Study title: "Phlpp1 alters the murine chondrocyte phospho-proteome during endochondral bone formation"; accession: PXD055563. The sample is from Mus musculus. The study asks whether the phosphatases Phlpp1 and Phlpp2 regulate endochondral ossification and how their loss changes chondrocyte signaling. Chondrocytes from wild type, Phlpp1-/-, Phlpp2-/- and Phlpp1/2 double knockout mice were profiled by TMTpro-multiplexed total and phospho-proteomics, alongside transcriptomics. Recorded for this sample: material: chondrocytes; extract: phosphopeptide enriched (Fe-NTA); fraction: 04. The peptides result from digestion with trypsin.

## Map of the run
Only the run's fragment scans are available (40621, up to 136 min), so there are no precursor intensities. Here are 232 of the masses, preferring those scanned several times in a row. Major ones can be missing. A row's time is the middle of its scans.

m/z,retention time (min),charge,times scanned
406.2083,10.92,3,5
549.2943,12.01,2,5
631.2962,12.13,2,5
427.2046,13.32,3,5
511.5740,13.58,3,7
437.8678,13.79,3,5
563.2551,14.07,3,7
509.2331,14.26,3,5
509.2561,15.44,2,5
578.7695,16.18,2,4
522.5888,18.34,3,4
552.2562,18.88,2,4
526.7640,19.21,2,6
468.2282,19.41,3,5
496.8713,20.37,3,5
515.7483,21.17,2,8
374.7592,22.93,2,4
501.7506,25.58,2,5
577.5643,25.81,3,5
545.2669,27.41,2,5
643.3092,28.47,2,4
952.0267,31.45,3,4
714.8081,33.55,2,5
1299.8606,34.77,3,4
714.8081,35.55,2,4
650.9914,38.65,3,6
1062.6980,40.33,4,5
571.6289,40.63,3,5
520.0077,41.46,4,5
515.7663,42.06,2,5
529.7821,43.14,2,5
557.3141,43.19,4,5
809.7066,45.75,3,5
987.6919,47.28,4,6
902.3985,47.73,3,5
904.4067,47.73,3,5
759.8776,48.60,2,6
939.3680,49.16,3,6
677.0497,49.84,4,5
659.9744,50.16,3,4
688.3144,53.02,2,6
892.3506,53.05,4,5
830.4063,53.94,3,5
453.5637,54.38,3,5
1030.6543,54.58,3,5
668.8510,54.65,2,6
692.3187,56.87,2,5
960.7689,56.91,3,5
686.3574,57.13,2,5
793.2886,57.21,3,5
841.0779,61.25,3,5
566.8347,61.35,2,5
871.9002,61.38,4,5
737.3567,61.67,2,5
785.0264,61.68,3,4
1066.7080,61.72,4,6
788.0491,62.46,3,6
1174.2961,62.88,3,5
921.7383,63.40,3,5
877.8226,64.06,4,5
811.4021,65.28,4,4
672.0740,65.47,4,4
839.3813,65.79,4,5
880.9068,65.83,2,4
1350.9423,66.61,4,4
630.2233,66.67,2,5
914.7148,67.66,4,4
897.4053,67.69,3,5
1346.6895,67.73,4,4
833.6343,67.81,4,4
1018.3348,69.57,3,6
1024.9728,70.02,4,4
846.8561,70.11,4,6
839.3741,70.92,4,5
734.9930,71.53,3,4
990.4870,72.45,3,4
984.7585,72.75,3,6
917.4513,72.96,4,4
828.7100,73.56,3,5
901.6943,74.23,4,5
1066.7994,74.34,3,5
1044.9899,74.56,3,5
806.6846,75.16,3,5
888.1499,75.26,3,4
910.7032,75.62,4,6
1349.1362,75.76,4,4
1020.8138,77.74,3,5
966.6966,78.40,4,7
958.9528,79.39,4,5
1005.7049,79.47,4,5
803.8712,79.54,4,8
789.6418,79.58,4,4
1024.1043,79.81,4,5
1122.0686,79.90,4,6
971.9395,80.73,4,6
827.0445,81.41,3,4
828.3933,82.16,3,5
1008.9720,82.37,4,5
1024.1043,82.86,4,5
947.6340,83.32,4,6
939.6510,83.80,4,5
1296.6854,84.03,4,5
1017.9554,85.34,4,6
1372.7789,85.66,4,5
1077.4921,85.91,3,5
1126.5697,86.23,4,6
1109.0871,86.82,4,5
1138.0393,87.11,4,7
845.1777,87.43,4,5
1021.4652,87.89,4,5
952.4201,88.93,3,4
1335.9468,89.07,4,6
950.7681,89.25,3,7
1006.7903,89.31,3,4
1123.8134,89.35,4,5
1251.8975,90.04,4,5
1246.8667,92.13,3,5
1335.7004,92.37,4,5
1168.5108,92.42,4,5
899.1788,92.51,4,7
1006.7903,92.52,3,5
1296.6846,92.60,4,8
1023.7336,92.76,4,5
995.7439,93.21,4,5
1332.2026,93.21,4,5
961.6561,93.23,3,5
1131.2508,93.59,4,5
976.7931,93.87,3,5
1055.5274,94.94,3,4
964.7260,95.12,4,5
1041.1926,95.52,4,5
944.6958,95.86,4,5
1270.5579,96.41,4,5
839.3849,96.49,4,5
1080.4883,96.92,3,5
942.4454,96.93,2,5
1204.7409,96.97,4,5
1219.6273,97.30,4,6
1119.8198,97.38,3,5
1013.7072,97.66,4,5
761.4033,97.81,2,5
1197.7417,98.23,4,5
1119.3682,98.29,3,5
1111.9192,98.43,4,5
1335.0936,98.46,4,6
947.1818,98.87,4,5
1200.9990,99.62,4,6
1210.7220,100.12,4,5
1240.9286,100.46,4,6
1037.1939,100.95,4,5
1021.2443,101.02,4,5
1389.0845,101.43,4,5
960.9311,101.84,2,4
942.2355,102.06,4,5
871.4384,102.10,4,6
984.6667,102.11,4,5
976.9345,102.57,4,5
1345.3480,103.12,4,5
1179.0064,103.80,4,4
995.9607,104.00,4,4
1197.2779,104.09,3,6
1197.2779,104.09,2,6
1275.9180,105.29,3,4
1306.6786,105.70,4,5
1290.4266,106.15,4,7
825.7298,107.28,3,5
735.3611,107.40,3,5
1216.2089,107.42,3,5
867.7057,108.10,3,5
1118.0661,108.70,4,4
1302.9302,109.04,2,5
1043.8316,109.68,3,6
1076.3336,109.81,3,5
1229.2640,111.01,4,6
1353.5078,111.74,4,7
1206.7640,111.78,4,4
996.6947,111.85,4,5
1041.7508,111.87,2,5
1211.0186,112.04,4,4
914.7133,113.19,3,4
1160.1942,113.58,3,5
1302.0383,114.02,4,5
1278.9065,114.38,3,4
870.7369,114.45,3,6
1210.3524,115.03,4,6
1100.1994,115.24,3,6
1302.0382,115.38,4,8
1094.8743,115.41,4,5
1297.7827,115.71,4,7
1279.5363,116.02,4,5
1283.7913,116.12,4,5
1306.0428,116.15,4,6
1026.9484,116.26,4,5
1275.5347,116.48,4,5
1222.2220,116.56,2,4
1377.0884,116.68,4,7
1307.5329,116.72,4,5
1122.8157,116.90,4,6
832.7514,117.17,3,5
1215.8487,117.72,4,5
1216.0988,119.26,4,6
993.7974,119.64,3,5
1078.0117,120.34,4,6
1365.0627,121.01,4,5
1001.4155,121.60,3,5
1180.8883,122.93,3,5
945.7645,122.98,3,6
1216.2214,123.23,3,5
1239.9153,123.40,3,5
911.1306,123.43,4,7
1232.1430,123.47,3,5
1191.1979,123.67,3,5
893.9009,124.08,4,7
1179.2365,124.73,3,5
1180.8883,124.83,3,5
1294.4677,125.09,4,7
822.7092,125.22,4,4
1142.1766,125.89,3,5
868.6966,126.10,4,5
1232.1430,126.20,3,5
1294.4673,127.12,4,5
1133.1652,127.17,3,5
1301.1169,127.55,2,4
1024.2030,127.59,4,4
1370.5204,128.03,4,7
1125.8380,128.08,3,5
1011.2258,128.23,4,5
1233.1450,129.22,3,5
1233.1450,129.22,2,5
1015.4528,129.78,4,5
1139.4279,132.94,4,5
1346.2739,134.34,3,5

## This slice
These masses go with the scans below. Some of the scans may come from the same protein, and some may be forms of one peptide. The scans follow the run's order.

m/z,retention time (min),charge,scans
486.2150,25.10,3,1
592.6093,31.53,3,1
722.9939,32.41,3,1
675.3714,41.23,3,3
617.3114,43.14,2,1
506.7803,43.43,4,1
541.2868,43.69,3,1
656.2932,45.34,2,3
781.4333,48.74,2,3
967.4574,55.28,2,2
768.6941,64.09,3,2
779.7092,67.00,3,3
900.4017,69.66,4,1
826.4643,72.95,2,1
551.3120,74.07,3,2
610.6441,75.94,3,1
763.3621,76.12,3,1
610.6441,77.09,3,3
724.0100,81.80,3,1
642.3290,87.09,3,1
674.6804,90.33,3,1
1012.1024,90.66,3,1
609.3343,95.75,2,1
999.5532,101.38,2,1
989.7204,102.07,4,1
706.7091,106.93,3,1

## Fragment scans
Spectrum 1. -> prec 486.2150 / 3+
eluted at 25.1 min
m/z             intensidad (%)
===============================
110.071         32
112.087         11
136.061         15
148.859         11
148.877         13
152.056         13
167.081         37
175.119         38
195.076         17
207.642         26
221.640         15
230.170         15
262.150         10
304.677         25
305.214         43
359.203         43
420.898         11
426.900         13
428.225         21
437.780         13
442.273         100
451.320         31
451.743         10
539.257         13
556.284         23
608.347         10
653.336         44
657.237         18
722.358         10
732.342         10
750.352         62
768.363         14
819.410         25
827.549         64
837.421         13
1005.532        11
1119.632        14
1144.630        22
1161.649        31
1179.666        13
Hits:
- [TMTpro]-HPS[Phospho]PQS[Phospho]PSR, confident
From: Synaptopodin (Synpo, Q8CC35)
Fragment annotation: 110.071: immonium H | 112.087: immonium R-NH3 | 175.119: y(1) | 221.640: b(1)++ | 262.150: y(2) | 304.677: b(3)-H3PO4++ | 305.214: intact tag | 359.203: y(3) | 428.225: y(4)-H3PO4 | 442.273: b(1) | 556.284: y(5)-H3PO4 | 608.347: b(3)-H3PO4 | 653.336: y(6)-H3PO4

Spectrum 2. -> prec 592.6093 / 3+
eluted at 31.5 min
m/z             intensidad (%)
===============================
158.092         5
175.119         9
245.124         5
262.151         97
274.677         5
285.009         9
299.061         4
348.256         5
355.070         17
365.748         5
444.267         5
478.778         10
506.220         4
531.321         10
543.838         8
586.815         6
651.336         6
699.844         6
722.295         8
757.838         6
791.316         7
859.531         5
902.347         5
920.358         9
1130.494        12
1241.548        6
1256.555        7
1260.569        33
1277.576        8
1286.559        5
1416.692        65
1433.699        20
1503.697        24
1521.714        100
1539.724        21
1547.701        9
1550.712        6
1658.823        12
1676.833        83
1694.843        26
Hits:
- [TMTpro]-SRPIES[Phospho]SEEDSR, confident
From: Bromodomain and WD repeat-containing protein 1 (Brwd1, Q921C3)
Fragment annotation: 158.092: y(1)-NH3 | 175.119: y(1) | 245.124: y(2)-NH3 | 262.151: y(2) | 274.677: b(2)++ | 444.267: b(5)++ | 478.778: b(6)-H3PO4++ | 506.220: y(4) | 531.321: b(2)-NH3 | 586.815: b(8)-H3PO4++ | 651.336: b(9)-H3PO4++ | 722.295: y(6) | 757.838: b(10)++ | 791.316: y(7)-H3PO4 | 920.358: y(8)-H3PO4 | 1130.494: y(10)-H3PO4 | 1416.692: b(10)-H3PO4

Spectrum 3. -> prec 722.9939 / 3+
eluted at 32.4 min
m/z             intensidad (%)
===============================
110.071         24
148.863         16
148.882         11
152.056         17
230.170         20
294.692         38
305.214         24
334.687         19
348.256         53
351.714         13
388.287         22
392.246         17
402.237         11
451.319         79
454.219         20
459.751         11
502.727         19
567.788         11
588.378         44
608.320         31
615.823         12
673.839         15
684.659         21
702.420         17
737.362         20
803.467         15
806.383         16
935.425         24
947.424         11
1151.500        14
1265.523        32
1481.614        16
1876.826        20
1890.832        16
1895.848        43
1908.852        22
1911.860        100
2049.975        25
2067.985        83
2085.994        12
Hits:
- [TMTpro]-SSEES[Phospho]ESEDTNHK[TMTpro], confident
From: Probable ATP-dependent RNA helicase DDX10 (Ddx10, Q80Y44)
Fragment annotation: 110.071: immonium H | 294.692: y(2)++ | 305.214: intact tag | 351.714: y(3)++ | 392.246: b(1) | 402.237: y(4)++ | 451.319: y(1) | 459.751: y(5)++ | 567.788: y(7)++ | 588.378: y(2) | 608.320: b(3) | 702.420: y(3) | 737.362: b(4) | 803.467: y(4) | 806.383: b(5)-H3PO4 | 935.425: b(6)-H3PO4 | 1151.500: b(8)-H3PO4 | 1481.614: b(11)-H3PO4

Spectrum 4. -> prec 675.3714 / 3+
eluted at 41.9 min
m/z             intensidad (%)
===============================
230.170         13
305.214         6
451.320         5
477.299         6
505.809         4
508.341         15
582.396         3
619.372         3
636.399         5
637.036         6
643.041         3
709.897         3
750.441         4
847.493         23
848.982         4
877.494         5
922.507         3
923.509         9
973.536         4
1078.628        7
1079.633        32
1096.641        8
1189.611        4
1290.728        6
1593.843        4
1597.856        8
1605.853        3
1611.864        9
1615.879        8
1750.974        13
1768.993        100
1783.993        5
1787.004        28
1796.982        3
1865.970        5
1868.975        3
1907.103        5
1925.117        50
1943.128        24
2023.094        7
Hits:
- [TMTpro]-K[TMTpro]SEGS[Phospho]PNQGK[TMTpro], confident
From: Ribosome-binding protein 1 (Rrbp1, Q99PL5)
Fragment annotation: 305.214: intact tag | 451.320: y(1) | 477.299: b(3)++ | 505.809: b(4)++ | 508.341: y(2) | 619.372: y(3)-NH3 | 636.399: y(3) | 709.897: b(8)-H3PO4++ | 750.441: y(4) | 847.493: y(5) | 973.536: y(7)-H3PO4 | 1079.633: b(5)-H3PO4 | 1189.611: y(9)-H3PO4 | 1290.728: b(7)-H3PO4

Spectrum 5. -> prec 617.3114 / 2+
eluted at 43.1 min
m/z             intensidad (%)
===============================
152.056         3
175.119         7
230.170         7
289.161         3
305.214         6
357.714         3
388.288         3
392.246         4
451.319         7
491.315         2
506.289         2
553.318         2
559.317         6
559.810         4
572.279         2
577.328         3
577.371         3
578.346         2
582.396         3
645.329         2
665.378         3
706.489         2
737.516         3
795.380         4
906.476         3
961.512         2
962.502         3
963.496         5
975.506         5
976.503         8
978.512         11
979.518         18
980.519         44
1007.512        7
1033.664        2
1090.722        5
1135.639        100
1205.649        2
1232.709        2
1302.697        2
Hits:
- [TMTpro]-SVSSLS[Phospho]NR, probable
From: Neuron navigator 1 (Nav1, A0A589P973)
Fragment annotation: 175.119: y(1) | 289.161: y(2) | 305.214: intact tag | 392.246: b(1) | 491.315: b(2) | 578.346: b(3) | 645.329: y(6)-H3PO4 | 665.378: b(4)

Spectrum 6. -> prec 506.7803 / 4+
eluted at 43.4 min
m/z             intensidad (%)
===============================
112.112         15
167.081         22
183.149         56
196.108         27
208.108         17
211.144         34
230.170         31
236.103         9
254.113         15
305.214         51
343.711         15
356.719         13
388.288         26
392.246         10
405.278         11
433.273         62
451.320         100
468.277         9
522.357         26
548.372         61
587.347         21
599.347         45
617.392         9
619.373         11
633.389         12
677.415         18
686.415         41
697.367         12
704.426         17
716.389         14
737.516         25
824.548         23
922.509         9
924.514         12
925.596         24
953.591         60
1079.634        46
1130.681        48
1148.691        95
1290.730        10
Hits:
- [TMTpro]-K[TMTpro]SEGS[Phospho]PNQGK[TMTpro], confident
From: Ribosome-binding protein 1 (Rrbp1, Q99PL5)
Fragment annotation: 305.214: intact tag | 451.320: y(1) | 619.373: y(3)-NH3 | 737.516: b(1) | 824.548: b(2) | 925.596: a(3) | 953.591: b(3) | 1079.634: b(5)-H3PO4 | 1290.730: b(7)-H3PO4

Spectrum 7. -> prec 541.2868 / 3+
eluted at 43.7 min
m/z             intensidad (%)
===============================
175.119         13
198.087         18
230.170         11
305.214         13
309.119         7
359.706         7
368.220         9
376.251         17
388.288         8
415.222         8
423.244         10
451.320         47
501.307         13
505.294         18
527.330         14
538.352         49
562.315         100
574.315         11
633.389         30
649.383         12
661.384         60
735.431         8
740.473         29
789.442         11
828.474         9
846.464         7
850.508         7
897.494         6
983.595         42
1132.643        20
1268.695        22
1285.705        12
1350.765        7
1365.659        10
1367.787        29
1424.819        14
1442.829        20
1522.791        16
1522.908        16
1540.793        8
Hits:
- [TMTpro]-AEGVQS[Phospho]QSK[TMTpro], confident
From: Ribosome-binding protein 1 (Rrbp1, Q99PL5)
Fragment annotation: 305.214: intact tag | 368.220: y(4)-H3PO4++ | 376.251: b(1) | 451.320: y(1) | 505.294: b(2) | 538.352: y(2) | 562.315: b(3) | 633.389: a(4) | 649.383: y(3)-NH3 | 661.384: b(4) | 735.431: y(4)-H3PO4 | 789.442: b(5)

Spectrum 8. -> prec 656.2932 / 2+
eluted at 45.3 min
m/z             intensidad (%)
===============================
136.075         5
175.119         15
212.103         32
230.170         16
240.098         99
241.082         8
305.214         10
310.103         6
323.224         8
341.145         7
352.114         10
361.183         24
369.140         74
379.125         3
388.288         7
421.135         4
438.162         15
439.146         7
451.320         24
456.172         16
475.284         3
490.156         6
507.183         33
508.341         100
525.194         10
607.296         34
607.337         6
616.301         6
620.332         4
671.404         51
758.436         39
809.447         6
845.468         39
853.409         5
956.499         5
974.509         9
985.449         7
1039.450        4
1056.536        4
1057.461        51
Hits:
- [Acetyl]-S[Phospho]QESSYGK[TMTpro], confident
From: Tyrosyl-DNA phosphodiesterase 1 (Tdp1, Q8BJ37)
Fragment annotation: 136.075: immonium Y | 240.098: b(2)-H3PO4 | 305.214: intact tag | 369.140: b(3)-H3PO4 | 451.320: y(1) | 456.172: b(4)-H3PO4 | 508.341: y(2) | 671.404: y(3) | 758.436: y(4) | 845.468: y(5) | 956.499: y(6)-H2O | 974.509: y(6)

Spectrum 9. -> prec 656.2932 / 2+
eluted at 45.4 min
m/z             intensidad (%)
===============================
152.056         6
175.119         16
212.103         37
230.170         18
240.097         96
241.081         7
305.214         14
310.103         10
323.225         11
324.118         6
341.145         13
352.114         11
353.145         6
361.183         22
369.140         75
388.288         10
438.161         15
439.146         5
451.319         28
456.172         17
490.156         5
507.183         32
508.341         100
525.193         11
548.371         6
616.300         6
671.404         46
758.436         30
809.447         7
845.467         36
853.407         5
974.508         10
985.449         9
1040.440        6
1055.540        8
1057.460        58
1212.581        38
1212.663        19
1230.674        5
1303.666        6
The same precursor as scan 8 and at about the same time. Recurring here: scan 8's y(1), y(2), y(3), y(4), y(5) and y(6).
Hits:
- [Acetyl]-S[Phospho]QESSYGK[TMTpro], confident
From: Tyrosyl-DNA phosphodiesterase 1 (Tdp1, Q8BJ37)
Fragment annotation: 240.097: b(2)-H3PO4 | 305.214: intact tag | 369.140: b(3)-H3PO4 | 451.319: y(1) | 456.172: b(4)-H3PO4 | 508.341: y(2) | 671.404: y(3) | 758.436: y(4) | 845.467: y(5) | 974.508: y(6)

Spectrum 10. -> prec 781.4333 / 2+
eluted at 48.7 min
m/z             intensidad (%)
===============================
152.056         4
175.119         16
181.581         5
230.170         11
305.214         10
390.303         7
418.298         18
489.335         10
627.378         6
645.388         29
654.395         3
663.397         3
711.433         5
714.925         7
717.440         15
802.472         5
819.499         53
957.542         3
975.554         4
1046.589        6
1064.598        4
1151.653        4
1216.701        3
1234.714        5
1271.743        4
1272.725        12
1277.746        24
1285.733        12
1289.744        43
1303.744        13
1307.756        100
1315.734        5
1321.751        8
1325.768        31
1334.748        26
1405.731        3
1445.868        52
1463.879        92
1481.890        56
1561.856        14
Hits:
- [TMTpro]-LASS[Phospho]PK[TMTpro]DR, probable
- [TMTpro]-LAS[Phospho]SPK[TMTpro]DR, unlikely
Positional isomers that this scan does not fully resolve.
From: Ribosome-binding protein 1 (Rrbp1, Q99PL5)
Fragment annotation (best match): 175.119: y(1) | 305.214: intact tag | 390.303: a(1) | 418.298: b(1) | 489.335: b(2) | 645.388: b(4)-H3PO4 | 802.472: y(4)-NH3 | 819.499: y(4) | 975.554: y(6)-H3PO4 | 1046.589: y(7)-H3PO4 | 1272.725: b(6) | 1561.856: p

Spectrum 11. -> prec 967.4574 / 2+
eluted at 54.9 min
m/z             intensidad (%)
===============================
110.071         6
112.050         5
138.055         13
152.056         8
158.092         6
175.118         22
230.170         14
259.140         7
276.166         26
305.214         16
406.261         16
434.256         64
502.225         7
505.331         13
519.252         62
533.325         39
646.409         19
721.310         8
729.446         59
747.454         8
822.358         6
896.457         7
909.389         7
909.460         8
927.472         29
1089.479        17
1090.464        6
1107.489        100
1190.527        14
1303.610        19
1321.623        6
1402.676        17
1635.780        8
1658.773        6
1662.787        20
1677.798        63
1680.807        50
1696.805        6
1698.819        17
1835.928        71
Hits:
- [TMTpro]-EVLT[Phospho]PTSTSDNETR, confident
From: Ubiquitin carboxyl-terminal hydrolase 34 (Usp34, Q6ZQ93)
Fragment annotation: 158.092: y(1)-NH3 | 175.118: y(1) | 259.140: y(2)-NH3 | 276.166: y(2) | 305.214: intact tag | 406.261: a(1) | 434.256: b(1) | 502.225: y(4)-NH3 | 505.331: a(2) | 519.252: y(4) | 533.325: b(2) | 646.409: b(3) | 721.310: y(6) | 729.446: b(4)-H3PO4 | 822.358: y(7) | 909.389: y(8) | 1089.479: y(10)-H2O | 1090.464: y(10)-NH3 | 1107.489: y(10) | 1190.527: y(11)-H3PO4 | 1303.610: y(12)-H3PO4 | 1402.676: y(13)-H3PO4

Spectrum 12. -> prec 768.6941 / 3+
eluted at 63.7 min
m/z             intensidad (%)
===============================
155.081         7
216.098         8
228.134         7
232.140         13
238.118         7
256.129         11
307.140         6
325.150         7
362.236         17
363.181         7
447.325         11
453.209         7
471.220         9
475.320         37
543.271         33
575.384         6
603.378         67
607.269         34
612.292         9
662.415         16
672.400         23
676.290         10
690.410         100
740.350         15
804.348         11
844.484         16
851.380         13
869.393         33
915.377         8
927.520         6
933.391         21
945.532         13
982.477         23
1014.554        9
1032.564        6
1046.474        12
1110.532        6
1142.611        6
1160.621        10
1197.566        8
Hits:
- [TMTpro]-GIQSPGTSQIEQS[Phospho]PM[Oxidation]MGR, probable
- [TMTpro]-GIQSPGTSQIEQS[Phospho]PMM[Oxidation]GR, unlikely
Positional isomers that this scan does not fully resolve.
From: Synaptopodin (Synpo, Q8CC35)
Fragment annotation (best match): 155.081: int(PG) | 216.098: int(QS) | 232.140: y(2) | 238.118: int(PGT-H2O) | 256.129: int(PGT) | 362.236: b(1) | 363.181: y(3) | 447.325: a(2) | 471.220: int(PGTSQ) | 475.320: b(2) | 543.271: y(5)-CH4SO | 575.384: a(3) | 603.378: b(3) | 607.269: y(5) | 662.415: a(4) | 672.400: b(4)-H2O | 676.290: y(6)-H3PO4 | 690.410: b(4) | 804.348: y(7)-H3PO4 | 844.484: b(6) | 915.377: y(16)++ | 927.520: b(7)-H2O | 933.391: y(8)-H3PO4 | 945.532: b(7) | 1014.554: b(8)-H2O | 1032.564: b(8) | 1046.474: y(9)-H3PO4 | 1142.611: b(9)-H2O | 1160.621: b(9)

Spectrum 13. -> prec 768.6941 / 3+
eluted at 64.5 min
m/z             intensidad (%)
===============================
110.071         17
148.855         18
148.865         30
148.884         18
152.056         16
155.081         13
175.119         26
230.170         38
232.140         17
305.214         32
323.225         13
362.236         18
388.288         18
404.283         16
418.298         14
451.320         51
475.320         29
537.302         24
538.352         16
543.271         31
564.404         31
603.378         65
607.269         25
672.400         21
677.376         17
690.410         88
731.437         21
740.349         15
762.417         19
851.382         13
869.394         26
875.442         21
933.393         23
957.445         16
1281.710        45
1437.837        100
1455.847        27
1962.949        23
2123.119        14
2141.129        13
Hits:
- [TMTpro]-GIQSPGTSQIEQS[Phospho]PM[Oxidation]MGR, possible
- [TMTpro]-GIQSPGTSQIEQS[Phospho]PMM[Oxidation]GR, possible
Positional isomers that this scan does not fully resolve.
From: Synaptopodin (Synpo, Q8CC35)
Fragment annotation (best match): 175.119: y(1) | 232.140: y(2) | 305.214: intact tag | 362.236: b(1) | 475.320: b(2) | 543.271: y(5)-CH4SO | 603.378: b(3) | 607.269: y(5) | 672.400: b(4)-H2O | 690.410: b(4) | 933.393: y(8)-H3PO4

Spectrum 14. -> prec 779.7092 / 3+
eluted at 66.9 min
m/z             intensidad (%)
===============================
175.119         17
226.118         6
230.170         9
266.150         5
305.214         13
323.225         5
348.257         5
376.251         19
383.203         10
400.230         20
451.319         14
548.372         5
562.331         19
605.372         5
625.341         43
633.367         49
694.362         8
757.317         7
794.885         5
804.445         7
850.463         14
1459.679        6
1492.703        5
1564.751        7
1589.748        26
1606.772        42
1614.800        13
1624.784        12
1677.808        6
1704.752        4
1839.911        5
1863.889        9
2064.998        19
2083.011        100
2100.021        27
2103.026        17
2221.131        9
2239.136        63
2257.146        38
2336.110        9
Hits:
- [TMTpro]-AWAPPASSMADRS[Phospho]PQPQR, probable
From: Synaptopodin (Synpo, Q8CC35)
Fragment annotation: 175.119: y(1) | 226.118: int(PQ) | 266.150: int(APP) | 305.214: intact tag | 348.257: a(1) | 376.251: b(1) | 383.203: y(3)-NH3 | 400.230: y(3) | 562.331: b(2) | 605.372: a(3) | 625.341: y(5) | 633.367: b(3) | 694.362: y(6)-H3PO4 | 850.463: y(7)-H3PO4 | 1606.772: y(15)-H3PO4 | 1614.800: b(13)-H3PO4 | 1677.808: y(16)-H3PO4 | 1704.752: y(15) | 1839.911: b(15)-H3PO4 | 1863.889: y(17)-H3PO4

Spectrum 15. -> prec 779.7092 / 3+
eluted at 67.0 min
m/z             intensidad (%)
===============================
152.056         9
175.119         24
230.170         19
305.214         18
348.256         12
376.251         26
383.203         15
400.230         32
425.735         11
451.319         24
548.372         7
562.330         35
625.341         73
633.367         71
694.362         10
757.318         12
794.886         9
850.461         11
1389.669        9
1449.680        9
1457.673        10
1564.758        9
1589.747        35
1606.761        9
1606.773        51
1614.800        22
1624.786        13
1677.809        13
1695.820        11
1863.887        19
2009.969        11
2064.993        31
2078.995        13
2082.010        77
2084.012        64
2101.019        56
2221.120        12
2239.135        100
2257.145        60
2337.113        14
Same precursor as scan 14 and at about the same time. Shared peaks include that scan's b(1), b(2), b(3), y(1), y(3) and y(5).
Hits:
- [TMTpro]-AWAPPASSMADRS[Phospho]PQPQR, probable
From: Synaptopodin (Synpo, Q8CC35)
Fragment annotation: 175.119: y(1) | 305.214: intact tag | 348.256: a(1) | 376.251: b(1) | 383.203: y(3)-NH3 | 400.230: y(3) | 425.735: y(7)-H3PO4++ | 562.330: b(2) | 625.341: y(5) | 633.367: b(3) | 694.362: y(6)-H3PO4 | 850.461: y(7)-H3PO4 | 1389.669: b(11) | 1606.773: y(15)-H3PO4 | 1614.800: b(13)-H3PO4 | 1677.809: y(16)-H3PO4 | 1863.887: y(17)-H3PO4 | 2337.113: p

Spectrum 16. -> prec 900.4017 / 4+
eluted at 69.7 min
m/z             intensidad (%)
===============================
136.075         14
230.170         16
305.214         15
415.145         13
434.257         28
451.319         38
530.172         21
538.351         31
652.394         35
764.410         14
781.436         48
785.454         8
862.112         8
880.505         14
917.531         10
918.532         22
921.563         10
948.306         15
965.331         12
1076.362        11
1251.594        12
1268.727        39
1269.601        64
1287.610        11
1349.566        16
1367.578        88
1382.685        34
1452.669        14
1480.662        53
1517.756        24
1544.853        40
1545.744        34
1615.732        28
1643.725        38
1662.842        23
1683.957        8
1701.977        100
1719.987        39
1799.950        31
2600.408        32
Hits:
- [TMTpro]-RESTGS[Phospho]YSDLYPDSDDSSEDQVENSK[TMTpro], possible
- [TMTpro]-RES[Phospho]TGSYSDLYPDSDDSSEDQVENSK[TMTpro], unlikely
- [TMTpro]-REST[Phospho]GSYSDLYPDSDDSSEDQVENSK[TMTpro], unlikely
- [TMTpro]-RESTGSYS[Phospho]DLYPDSDDSSEDQVENSK[TMTpro], unlikely
Positional isomers that this scan does not fully resolve.
From: Ubiquitin carboxyl-terminal hydrolase 34 (Usp34, Q6ZQ93)
Fragment annotation (best match): 136.075: immonium Y | 305.214: intact tag | 415.145: int(PDSD) | 451.319: y(1) | 530.172: int(PDSDD) | 538.351: y(2) | 652.394: y(3) | 764.410: y(4)-NH3 | 781.436: y(4) | 880.505: y(5) | 1269.601: b(9)-H3PO4 | 1349.566: b(9)-H2O | 1367.578: b(9) | 1382.685: b(10)-H3PO4 | 1452.669: a(10) | 1480.662: b(10) | 1545.744: b(11)-H3PO4 | 1615.732: a(11) | 1643.725: b(11)

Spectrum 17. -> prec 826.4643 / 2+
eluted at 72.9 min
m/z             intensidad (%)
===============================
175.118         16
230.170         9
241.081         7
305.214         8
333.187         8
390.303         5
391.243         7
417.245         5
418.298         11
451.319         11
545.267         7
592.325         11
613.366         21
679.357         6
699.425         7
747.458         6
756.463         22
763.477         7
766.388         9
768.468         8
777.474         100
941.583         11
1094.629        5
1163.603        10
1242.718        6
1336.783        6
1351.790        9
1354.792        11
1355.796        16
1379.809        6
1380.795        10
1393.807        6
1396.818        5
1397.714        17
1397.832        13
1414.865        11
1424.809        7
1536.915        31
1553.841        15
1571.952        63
Hits:
- [TMTpro]-LLGQRS[Phospho]PVLER, probable
From: Synaptopodin (Synpo, Q8CC35)
Fragment annotation: 175.118: y(1) | 305.214: intact tag | 390.303: a(1) | 417.245: y(3) | 418.298: b(1) | 613.366: y(5) | 699.425: b(4)-NH3 | 777.474: p-H3PO4++ | 941.583: b(6)-H3PO4 | 1379.809: b(10)-H3PO4

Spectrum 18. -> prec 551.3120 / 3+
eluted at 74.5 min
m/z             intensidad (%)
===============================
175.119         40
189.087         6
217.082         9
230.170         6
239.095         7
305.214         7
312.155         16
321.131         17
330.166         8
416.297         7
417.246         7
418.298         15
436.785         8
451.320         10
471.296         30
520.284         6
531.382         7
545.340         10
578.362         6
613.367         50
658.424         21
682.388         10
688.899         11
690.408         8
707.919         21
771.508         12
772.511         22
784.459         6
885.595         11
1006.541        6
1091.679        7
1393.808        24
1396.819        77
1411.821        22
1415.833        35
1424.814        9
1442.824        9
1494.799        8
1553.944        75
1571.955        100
The same neutral mass as scan 17, in a different charge state, but 2 min later. Shared peaks include that scan's b(1), y(1), y(3) and y(5).
Hits:
- [TMTpro]-LLGQRS[Phospho]PVLER, confident
From: Synaptopodin (Synpo, Q8CC35)
Fragment annotation: 175.119: y(1) | 305.214: intact tag | 417.246: y(3) | 418.298: b(1) | 436.785: b(5)++ | 471.296: b(6)-H3PO4++ | 520.284: b(6)++ | 531.382: b(2) | 613.367: y(5) | 682.388: y(6)-H3PO4

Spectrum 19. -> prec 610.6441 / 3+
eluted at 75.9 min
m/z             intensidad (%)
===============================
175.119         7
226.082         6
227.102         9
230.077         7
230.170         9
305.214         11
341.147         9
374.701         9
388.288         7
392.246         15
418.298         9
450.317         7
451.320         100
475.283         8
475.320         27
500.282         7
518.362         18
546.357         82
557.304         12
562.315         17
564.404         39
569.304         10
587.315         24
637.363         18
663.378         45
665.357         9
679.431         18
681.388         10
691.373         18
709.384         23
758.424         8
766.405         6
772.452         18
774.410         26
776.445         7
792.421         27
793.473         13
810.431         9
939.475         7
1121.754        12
Hits:
- [TMTpro]-STS[Phospho]FTENDLK[TMTpro], possible
- [TMTpro]-ST[Phospho]SFTENDLK[TMTpro], unlikely
- [TMTpro]-STSFT[Phospho]ENDLK[TMTpro], unlikely
Positional isomers that this scan does not fully resolve.
From: Synaptopodin (Synpo, Q8CC35)
Fragment annotation (best match): 305.214: intact tag | 392.246: b(1) | 451.320: y(1) | 475.283: b(2)-H2O | 562.315: b(3)-H3PO4 | 564.404: y(2) | 679.431: y(3) | 709.384: b(4)-H3PO4 | 776.445: y(4)-NH3 | 793.473: y(4) | 810.431: b(5)-H3PO4 | 939.475: b(6)-H3PO4

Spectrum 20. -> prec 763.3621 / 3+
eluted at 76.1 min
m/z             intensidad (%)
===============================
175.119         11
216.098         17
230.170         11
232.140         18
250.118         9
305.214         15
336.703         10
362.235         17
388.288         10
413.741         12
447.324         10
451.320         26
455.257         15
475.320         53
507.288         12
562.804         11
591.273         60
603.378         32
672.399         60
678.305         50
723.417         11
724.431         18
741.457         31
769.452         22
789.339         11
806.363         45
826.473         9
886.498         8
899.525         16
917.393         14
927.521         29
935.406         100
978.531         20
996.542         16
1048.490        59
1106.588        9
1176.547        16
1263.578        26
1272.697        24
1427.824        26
Compared with scan 12, the neutral mass is about 16.00 Da lighter. Shared peaks include scan 12's b(1), b(2), b(3) and y(2). Shifted by that mass: that scan's y(5) to 591.273.
Hits:
- [TMTpro]-GIQS[Phospho]PGTSQIEQSPMMGR, confident
From: Synaptopodin (Synpo, Q8CC35)
Fragment annotation: 175.119: y(1) | 216.098: int(SQ) | 232.140: y(2) | 305.214: intact tag | 362.235: b(1) | 447.324: a(2) | 475.320: b(2) | 591.273: y(5) | 603.378: b(3) | 672.399: b(4)-H3PO4 | 678.305: y(6) | 769.452: b(5)-H3PO4 | 789.339: y(7)-NH3 | 806.363: y(7) | 826.473: b(6)-H3PO4 | 917.393: y(8)-H2O | 927.521: b(7)-H3PO4 | 935.406: y(8) | 1048.490: y(9) | 1176.547: y(10) | 1263.578: y(11)

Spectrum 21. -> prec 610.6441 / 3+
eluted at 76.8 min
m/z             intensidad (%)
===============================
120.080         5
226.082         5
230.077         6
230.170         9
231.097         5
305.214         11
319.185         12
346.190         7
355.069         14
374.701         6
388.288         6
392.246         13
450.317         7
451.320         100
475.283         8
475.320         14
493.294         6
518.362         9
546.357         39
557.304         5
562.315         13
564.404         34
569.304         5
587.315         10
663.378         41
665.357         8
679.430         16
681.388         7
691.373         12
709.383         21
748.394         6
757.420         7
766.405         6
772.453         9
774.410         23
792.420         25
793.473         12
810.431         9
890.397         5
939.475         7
Hits:
- [TMTpro]-STS[Phospho]FTENDLK[TMTpro], probable
From: Synaptopodin (Synpo, Q8CC35)
Fragment annotation: 120.080: immonium F | 230.077: int(ND) | 231.097: int(TE) | 305.214: intact tag | 392.246: b(1) | 451.320: y(1) | 475.283: b(2)-H2O | 493.294: b(2) | 562.315: b(3)-H3PO4 | 564.404: y(2) | 679.430: y(3) | 709.383: b(4)-H3PO4 | 793.473: y(4) | 810.431: b(5)-H3PO4 | 890.397: b(5)-H2O | 939.475: b(6)-H3PO4

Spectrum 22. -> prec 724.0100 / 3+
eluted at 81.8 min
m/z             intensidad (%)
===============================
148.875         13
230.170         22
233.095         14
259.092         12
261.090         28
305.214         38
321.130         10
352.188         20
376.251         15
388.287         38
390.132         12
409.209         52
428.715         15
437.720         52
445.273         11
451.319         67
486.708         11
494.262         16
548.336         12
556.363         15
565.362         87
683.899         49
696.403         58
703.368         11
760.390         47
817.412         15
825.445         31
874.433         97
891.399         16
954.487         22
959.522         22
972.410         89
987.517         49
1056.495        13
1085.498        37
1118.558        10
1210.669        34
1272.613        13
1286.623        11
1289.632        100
Hits:
- [TMTpro]-AS[Phospho]SGGGGGGLMEEMNK[TMTpro], possible
- [TMTpro]-ASS[Phospho]GGGGGGLMEEMNK[TMTpro], possible
Positional isomers that this scan does not fully resolve.
From: Ena/VASP-like protein (Evl, P70429)
Fragment annotation (best match): 233.095: int(ME-CO) | 259.092: int(EE) | 261.090: int(ME) | 305.214: intact tag | 376.251: b(1) | 390.132: int(MEE) | 445.273: b(2)-H3PO4 | 451.319: y(1) | 548.336: y(2)-NH3 | 565.362: y(2) | 696.403: y(3) | 703.368: b(6)-H3PO4 | 760.390: b(7)-H3PO4 | 817.412: b(8)-H3PO4 | 825.445: y(4) | 874.433: b(9)-H3PO4 | 954.487: y(5) | 972.410: b(9) | 987.517: b(10)-H3PO4 | 1085.498: b(10) | 1118.558: b(11)-H3PO4

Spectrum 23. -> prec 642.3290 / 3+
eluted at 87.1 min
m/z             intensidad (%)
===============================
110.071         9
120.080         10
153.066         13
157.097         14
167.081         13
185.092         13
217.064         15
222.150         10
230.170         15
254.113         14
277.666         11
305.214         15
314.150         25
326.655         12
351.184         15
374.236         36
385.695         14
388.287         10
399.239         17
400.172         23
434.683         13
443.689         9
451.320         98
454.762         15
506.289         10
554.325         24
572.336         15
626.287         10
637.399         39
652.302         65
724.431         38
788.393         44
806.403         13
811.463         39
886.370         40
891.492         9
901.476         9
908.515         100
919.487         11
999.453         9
Hits:
- [TMTpro]-S[Phospho]PTM[Oxidation]SLPSSWK[TMTpro], confident
From: Synaptopodin (Synpo, Q8CC35)
Fragment annotation: 157.097: int(PS-CO) | 167.081: int(PS-H2O) | 185.092: int(PS) | 305.214: intact tag | 451.320: y(1) | 454.762: y(5)++ | 572.336: b(3)-H3PO4 | 637.399: y(2) | 652.302: b(3)-H2O | 724.431: y(3) | 806.403: b(5)-H3PO4 | 811.463: y(4) | 886.370: b(5)-H2O | 891.492: y(5)-NH3 | 908.515: y(5) | 919.487: b(6)-H3PO4 | 999.453: b(6)-H2O

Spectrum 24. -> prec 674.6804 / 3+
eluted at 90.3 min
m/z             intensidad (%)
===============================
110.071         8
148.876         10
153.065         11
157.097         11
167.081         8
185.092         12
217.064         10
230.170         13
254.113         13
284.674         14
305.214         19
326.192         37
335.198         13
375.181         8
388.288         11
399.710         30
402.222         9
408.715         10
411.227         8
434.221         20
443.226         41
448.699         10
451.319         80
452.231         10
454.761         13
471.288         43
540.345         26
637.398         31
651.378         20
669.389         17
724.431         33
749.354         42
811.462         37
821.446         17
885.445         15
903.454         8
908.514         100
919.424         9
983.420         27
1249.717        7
Relative to scan 23, this peptide measures about 97.05 Da heavier. The peaks in common include scan 23's y(1), y(2), y(3), y(4), y(5) and y(5)++.
Hits:
- [TMTpro]-PS[Phospho]PTM[Oxidation]SLPSSWK[TMTpro], confident
From: Synaptopodin (Synpo, Q8CC35)
Fragment annotation: 157.097: int(PS-CO) | 167.081: int(PS-H2O) | 185.092: int(PS) | 305.214: intact tag | 451.319: y(1) | 454.761: y(5)++ | 471.288: b(2)-H3PO4 | 637.398: y(2) | 669.389: b(4)-H3PO4 | 724.431: y(3) | 749.354: b(4)-H2O | 811.462: y(4) | 903.454: b(6)-H3PO4 | 908.514: y(5) | 983.420: b(6)-H2O

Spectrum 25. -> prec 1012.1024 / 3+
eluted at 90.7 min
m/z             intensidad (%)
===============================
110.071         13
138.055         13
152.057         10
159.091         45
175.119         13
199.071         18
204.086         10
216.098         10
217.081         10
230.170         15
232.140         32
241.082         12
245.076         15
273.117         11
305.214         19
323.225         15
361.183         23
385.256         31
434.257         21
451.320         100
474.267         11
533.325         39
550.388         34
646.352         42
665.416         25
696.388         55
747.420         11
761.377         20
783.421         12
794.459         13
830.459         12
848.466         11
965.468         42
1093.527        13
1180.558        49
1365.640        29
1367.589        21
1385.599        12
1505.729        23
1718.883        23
Hits:
- [TMTpro]-EVYSS[Phospho]DSESDWGQSQGFDTAIEGR, likely
- [TMTpro]-EVYSSDS[Phospho]ESDWGQSQGFDTAIEGR, unlikely
- [TMTpro]-EVYSSDSES[Phospho]DWGQSQGFDTAIEGR, unlikely
Positional isomers that this scan does not fully resolve.
From: A kinase anchor protein 9 (Akap9, E9QQ10)
Fragment annotation (best match): 159.091: immonium W | 175.119: y(1) | 199.071: int(SE-H2O) | 216.098: int(QS) | 217.081: int(SE) | 232.140: y(2) | 273.117: int(GQS) | 305.214: intact tag | 361.183: y(3) | 434.257: b(1) | 474.267: y(4) | 533.325: b(2) | 646.352: y(6) | 696.388: b(3) | 761.377: y(7) | 783.421: b(4) | 965.468: y(9) | 1093.527: y(10) | 1180.558: y(11) | 1365.640: y(13) | 1385.599: b(10)-H3PO4

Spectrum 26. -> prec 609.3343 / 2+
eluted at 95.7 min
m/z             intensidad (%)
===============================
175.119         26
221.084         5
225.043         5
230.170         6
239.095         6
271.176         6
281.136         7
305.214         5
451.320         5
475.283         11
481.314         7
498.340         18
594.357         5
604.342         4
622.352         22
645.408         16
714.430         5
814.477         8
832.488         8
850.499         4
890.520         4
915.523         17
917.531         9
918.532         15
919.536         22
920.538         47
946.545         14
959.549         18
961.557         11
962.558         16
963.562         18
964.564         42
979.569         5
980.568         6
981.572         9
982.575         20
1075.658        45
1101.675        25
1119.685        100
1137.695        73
Hits:
- [TMTpro]-TS[Phospho]FPLIR, probable
- [TMTpro]-T[Phospho]SFPLIR, unlikely
Positional isomers that this scan does not fully resolve.
From: SUN domain-containing ossification factor (Suco, Q8C341)
Fragment annotation (best match): 175.119: y(1) | 271.176: y(2)-NH3 | 305.214: intact tag | 475.283: b(2)-H3PO4 | 481.314: y(4)-NH3 | 498.340: y(4) | 622.352: b(3)-H3PO4 | 645.408: y(5) | 714.430: y(6)-H3PO4 | 832.488: b(5)-H3PO4

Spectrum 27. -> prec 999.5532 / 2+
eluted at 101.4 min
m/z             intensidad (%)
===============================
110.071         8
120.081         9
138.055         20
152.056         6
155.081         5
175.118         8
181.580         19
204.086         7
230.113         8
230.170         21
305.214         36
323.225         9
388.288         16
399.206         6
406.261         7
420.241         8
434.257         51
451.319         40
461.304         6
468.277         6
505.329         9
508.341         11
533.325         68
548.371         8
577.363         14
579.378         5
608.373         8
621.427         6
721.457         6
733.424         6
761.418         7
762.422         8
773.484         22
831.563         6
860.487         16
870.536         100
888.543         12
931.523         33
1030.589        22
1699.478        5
Hits:
- [TMTpro]-EVPMVAVPPVGS[Phospho]K[TMTpro], confident
From: Ribosome-binding protein 1 (Rrbp1, Q99PL5)
Fragment annotation: 305.214: intact tag | 399.206: int(PMVA) | 406.261: a(1) | 434.257: b(1) | 451.319: y(1) | 505.329: a(2) | 533.325: b(2) | 577.363: y(3)-H3PO4 | 733.424: a(4) | 761.418: b(4) | 773.484: y(5)-H3PO4 | 860.487: b(5) | 870.536: y(6)-H3PO4 | 931.523: b(6) | 1030.589: b(7)

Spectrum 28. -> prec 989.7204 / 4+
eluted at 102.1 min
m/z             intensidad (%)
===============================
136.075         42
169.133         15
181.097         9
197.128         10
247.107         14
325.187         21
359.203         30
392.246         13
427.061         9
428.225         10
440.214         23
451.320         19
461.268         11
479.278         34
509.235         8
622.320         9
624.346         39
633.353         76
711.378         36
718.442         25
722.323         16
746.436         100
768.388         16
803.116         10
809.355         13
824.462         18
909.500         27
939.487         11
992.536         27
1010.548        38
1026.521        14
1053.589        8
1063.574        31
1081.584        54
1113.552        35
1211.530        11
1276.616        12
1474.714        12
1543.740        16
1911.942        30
Hits:
- [TMTpro]-SSPGLYTAPVQDSLQPTAVS[Phospho]PTYSSDISPVS[Phospho]PSR, likely
- [TMTpro]-SSPGLYTAPVQDS[Phospho]LQPTAVSPTYSSDISPVS[Phospho]PSR, unlikely
- [TMTpro]-SSPGLYTAPVQDSLQPT[Phospho]AVSPTYSSDISPVS[Phospho]PSR, unlikely
Positional isomers that this scan does not fully resolve.
From: Synaptopodin (Synpo, Q8CC35)
Fragment annotation (best match): 136.075: immonium Y | 169.133: int(PV-CO) | 197.128: int(PV) | 325.187: int(PVQ) | 359.203: y(3) | 392.246: b(1) | 428.225: y(4)-H3PO4 | 440.214: int(PVQD) | 461.268: b(2)-H2O | 479.278: b(2) | 624.346: y(6)-H3PO4 | 633.353: b(4) | 711.378: y(7)-H3PO4 | 718.442: a(5) | 722.323: y(6) | 746.436: b(5) | 809.355: y(7) | 824.462: y(8)-H3PO4 | 909.500: b(6) | 939.487: y(9)-H3PO4 | 992.536: b(7)-H2O | 1010.548: b(7) | 1026.521: y(10)-H3PO4 | 1053.589: a(8) | 1063.574: b(8)-H2O | 1081.584: b(8) | 1113.552: y(11)-H3PO4 | 1211.530: y(11) | 1276.616: y(12)-H3PO4 | 1474.714: y(14)-H3PO4

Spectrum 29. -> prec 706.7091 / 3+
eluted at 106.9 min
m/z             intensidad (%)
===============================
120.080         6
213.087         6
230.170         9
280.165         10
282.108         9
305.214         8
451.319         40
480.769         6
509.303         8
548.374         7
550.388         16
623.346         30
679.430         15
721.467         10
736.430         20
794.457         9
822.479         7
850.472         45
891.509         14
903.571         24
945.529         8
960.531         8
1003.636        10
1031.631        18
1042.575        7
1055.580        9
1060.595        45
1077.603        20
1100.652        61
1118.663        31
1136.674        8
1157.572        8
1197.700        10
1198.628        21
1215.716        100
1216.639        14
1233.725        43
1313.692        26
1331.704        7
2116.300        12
Hits:
- [TMTpro]-GFNLNPLS[Phospho]PDEVK[TMTpro], confident
From: p53 and DNA damage-regulated protein 1 (Pdrg1, P59048)
Fragment annotation: 120.080: immonium F | 305.214: intact tag | 451.319: y(1) | 480.769: y(6)-H3PO4++ | 509.303: b(2) | 550.388: y(2) | 623.346: b(3) | 679.430: y(3) | 736.430: b(4) | 794.457: y(4) | 822.479: a(5) | 850.472: b(5) | 891.509: y(5) | 960.531: y(6)-H3PO4

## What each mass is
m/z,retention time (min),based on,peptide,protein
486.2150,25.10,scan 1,[TMTpro]-HPS[Phospho]PQS[Phospho]PSR,Synpo
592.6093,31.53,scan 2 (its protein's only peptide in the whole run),[TMTpro]-SRPIES[Phospho]SEEDSR,Brwd1 (rests on one peptide)
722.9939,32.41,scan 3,[TMTpro]-SSEES[Phospho]ESEDTNHK[TMTpro],Ddx10
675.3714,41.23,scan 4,[TMTpro]-K[TMTpro]SEGS[Phospho]PNQGK[TMTpro],Rrbp1
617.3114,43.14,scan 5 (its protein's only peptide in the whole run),[TMTpro]-SVSSLS[Phospho]NR,Nav1 (rests on one peptide)
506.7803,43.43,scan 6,[TMTpro]-K[TMTpro]SEGS[Phospho]PNQGK[TMTpro],Rrbp1
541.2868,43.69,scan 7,[TMTpro]-AEGVQS[Phospho]QSK[TMTpro],Rrbp1
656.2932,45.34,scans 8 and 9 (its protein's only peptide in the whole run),[Acetyl]-S[Phospho]QESSYGK[TMTpro],Tdp1 (rests on one peptide)
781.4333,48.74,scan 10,[TMTpro]-LASS[Phospho]PK[TMTpro]DR (site uncertain),Rrbp1
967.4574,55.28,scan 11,[TMTpro]-EVLT[Phospho]PTSTSDNETR,Usp34
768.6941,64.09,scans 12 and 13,[TMTpro]-GIQSPGTSQIEQS[Phospho]PM[Oxidation]MGR (site uncertain),Synpo
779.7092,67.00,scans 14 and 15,[TMTpro]-AWAPPASSMADRS[Phospho]PQPQR,Synpo
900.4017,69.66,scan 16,[TMTpro]-RESTGS[Phospho]YSDLYPDSDDSSEDQVENSK[TMTpro] (site uncertain),Usp34
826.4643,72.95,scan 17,[TMTpro]-LLGQRS[Phospho]PVLER,Synpo
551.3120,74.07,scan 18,[TMTpro]-LLGQRS[Phospho]PVLER,Synpo
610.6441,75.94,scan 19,[TMTpro]-STS[Phospho]FTENDLK[TMTpro] (site uncertain),Synpo
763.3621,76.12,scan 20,[TMTpro]-GIQS[Phospho]PGTSQIEQSPMMGR,Synpo
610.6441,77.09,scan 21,[TMTpro]-STS[Phospho]FTENDLK[TMTpro],Synpo
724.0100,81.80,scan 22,[TMTpro]-AS[Phospho]SGGGGGGLMEEMNK[TMTpro] (site uncertain),Evl
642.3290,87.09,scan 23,[TMTpro]-S[Phospho]PTM[Oxidation]SLPSSWK[TMTpro],Synpo
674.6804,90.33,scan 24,[TMTpro]-PS[Phospho]PTM[Oxidation]SLPSSWK[TMTpro],Synpo
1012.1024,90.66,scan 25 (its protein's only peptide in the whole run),[TMTpro]-EVYSS[Phospho]DSESDWGQSQGFDTAIEGR (site uncertain),Akap9 (rests on one peptide)
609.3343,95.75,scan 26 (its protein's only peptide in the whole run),[TMTpro]-TS[Phospho]FPLIR (site uncertain),Suco (rests on one peptide)
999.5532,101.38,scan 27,[TMTpro]-EVPMVAVPPVGS[Phospho]K[TMTpro],Rrbp1
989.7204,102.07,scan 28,[TMTpro]-SSPGLYTAPVQDSLQPTAVS[Phospho]PTYSSDISPVS[Phospho]PSR (site uncertain),Synpo
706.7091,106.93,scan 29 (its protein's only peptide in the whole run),[TMTpro]-GFNLNPLS[Phospho]PDEVK[TMTpro],Pdrg1 (rests on one peptide)

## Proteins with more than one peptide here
- Scans 1, 12, 13, 14, 15, 17, 18, 19, 20, 21, 23, 24 and 28: 8 peptides of Synaptopodin (Synpo, Q8CC35). These scans cover residues 132-141, 225-233, 476-493, 500-517, 530-540, 739-750 and 863-896 of its 929 residues.
- Scans 4, 6, 7, 10 and 27: 4 peptides of Ribosome-binding protein 1 (Rrbp1, Q99PL5). These scans cover residues 132-139, 176-188, 703-711 and 762-771 of its 1605 residues.
- Scans 11 and 16: 2 peptides of Ubiquitin carboxyl-terminal hydrolase 34 (Usp34, Q6ZQ93). These scans cover residues 1493-1518 and 3415-3428 of its 3582 residues.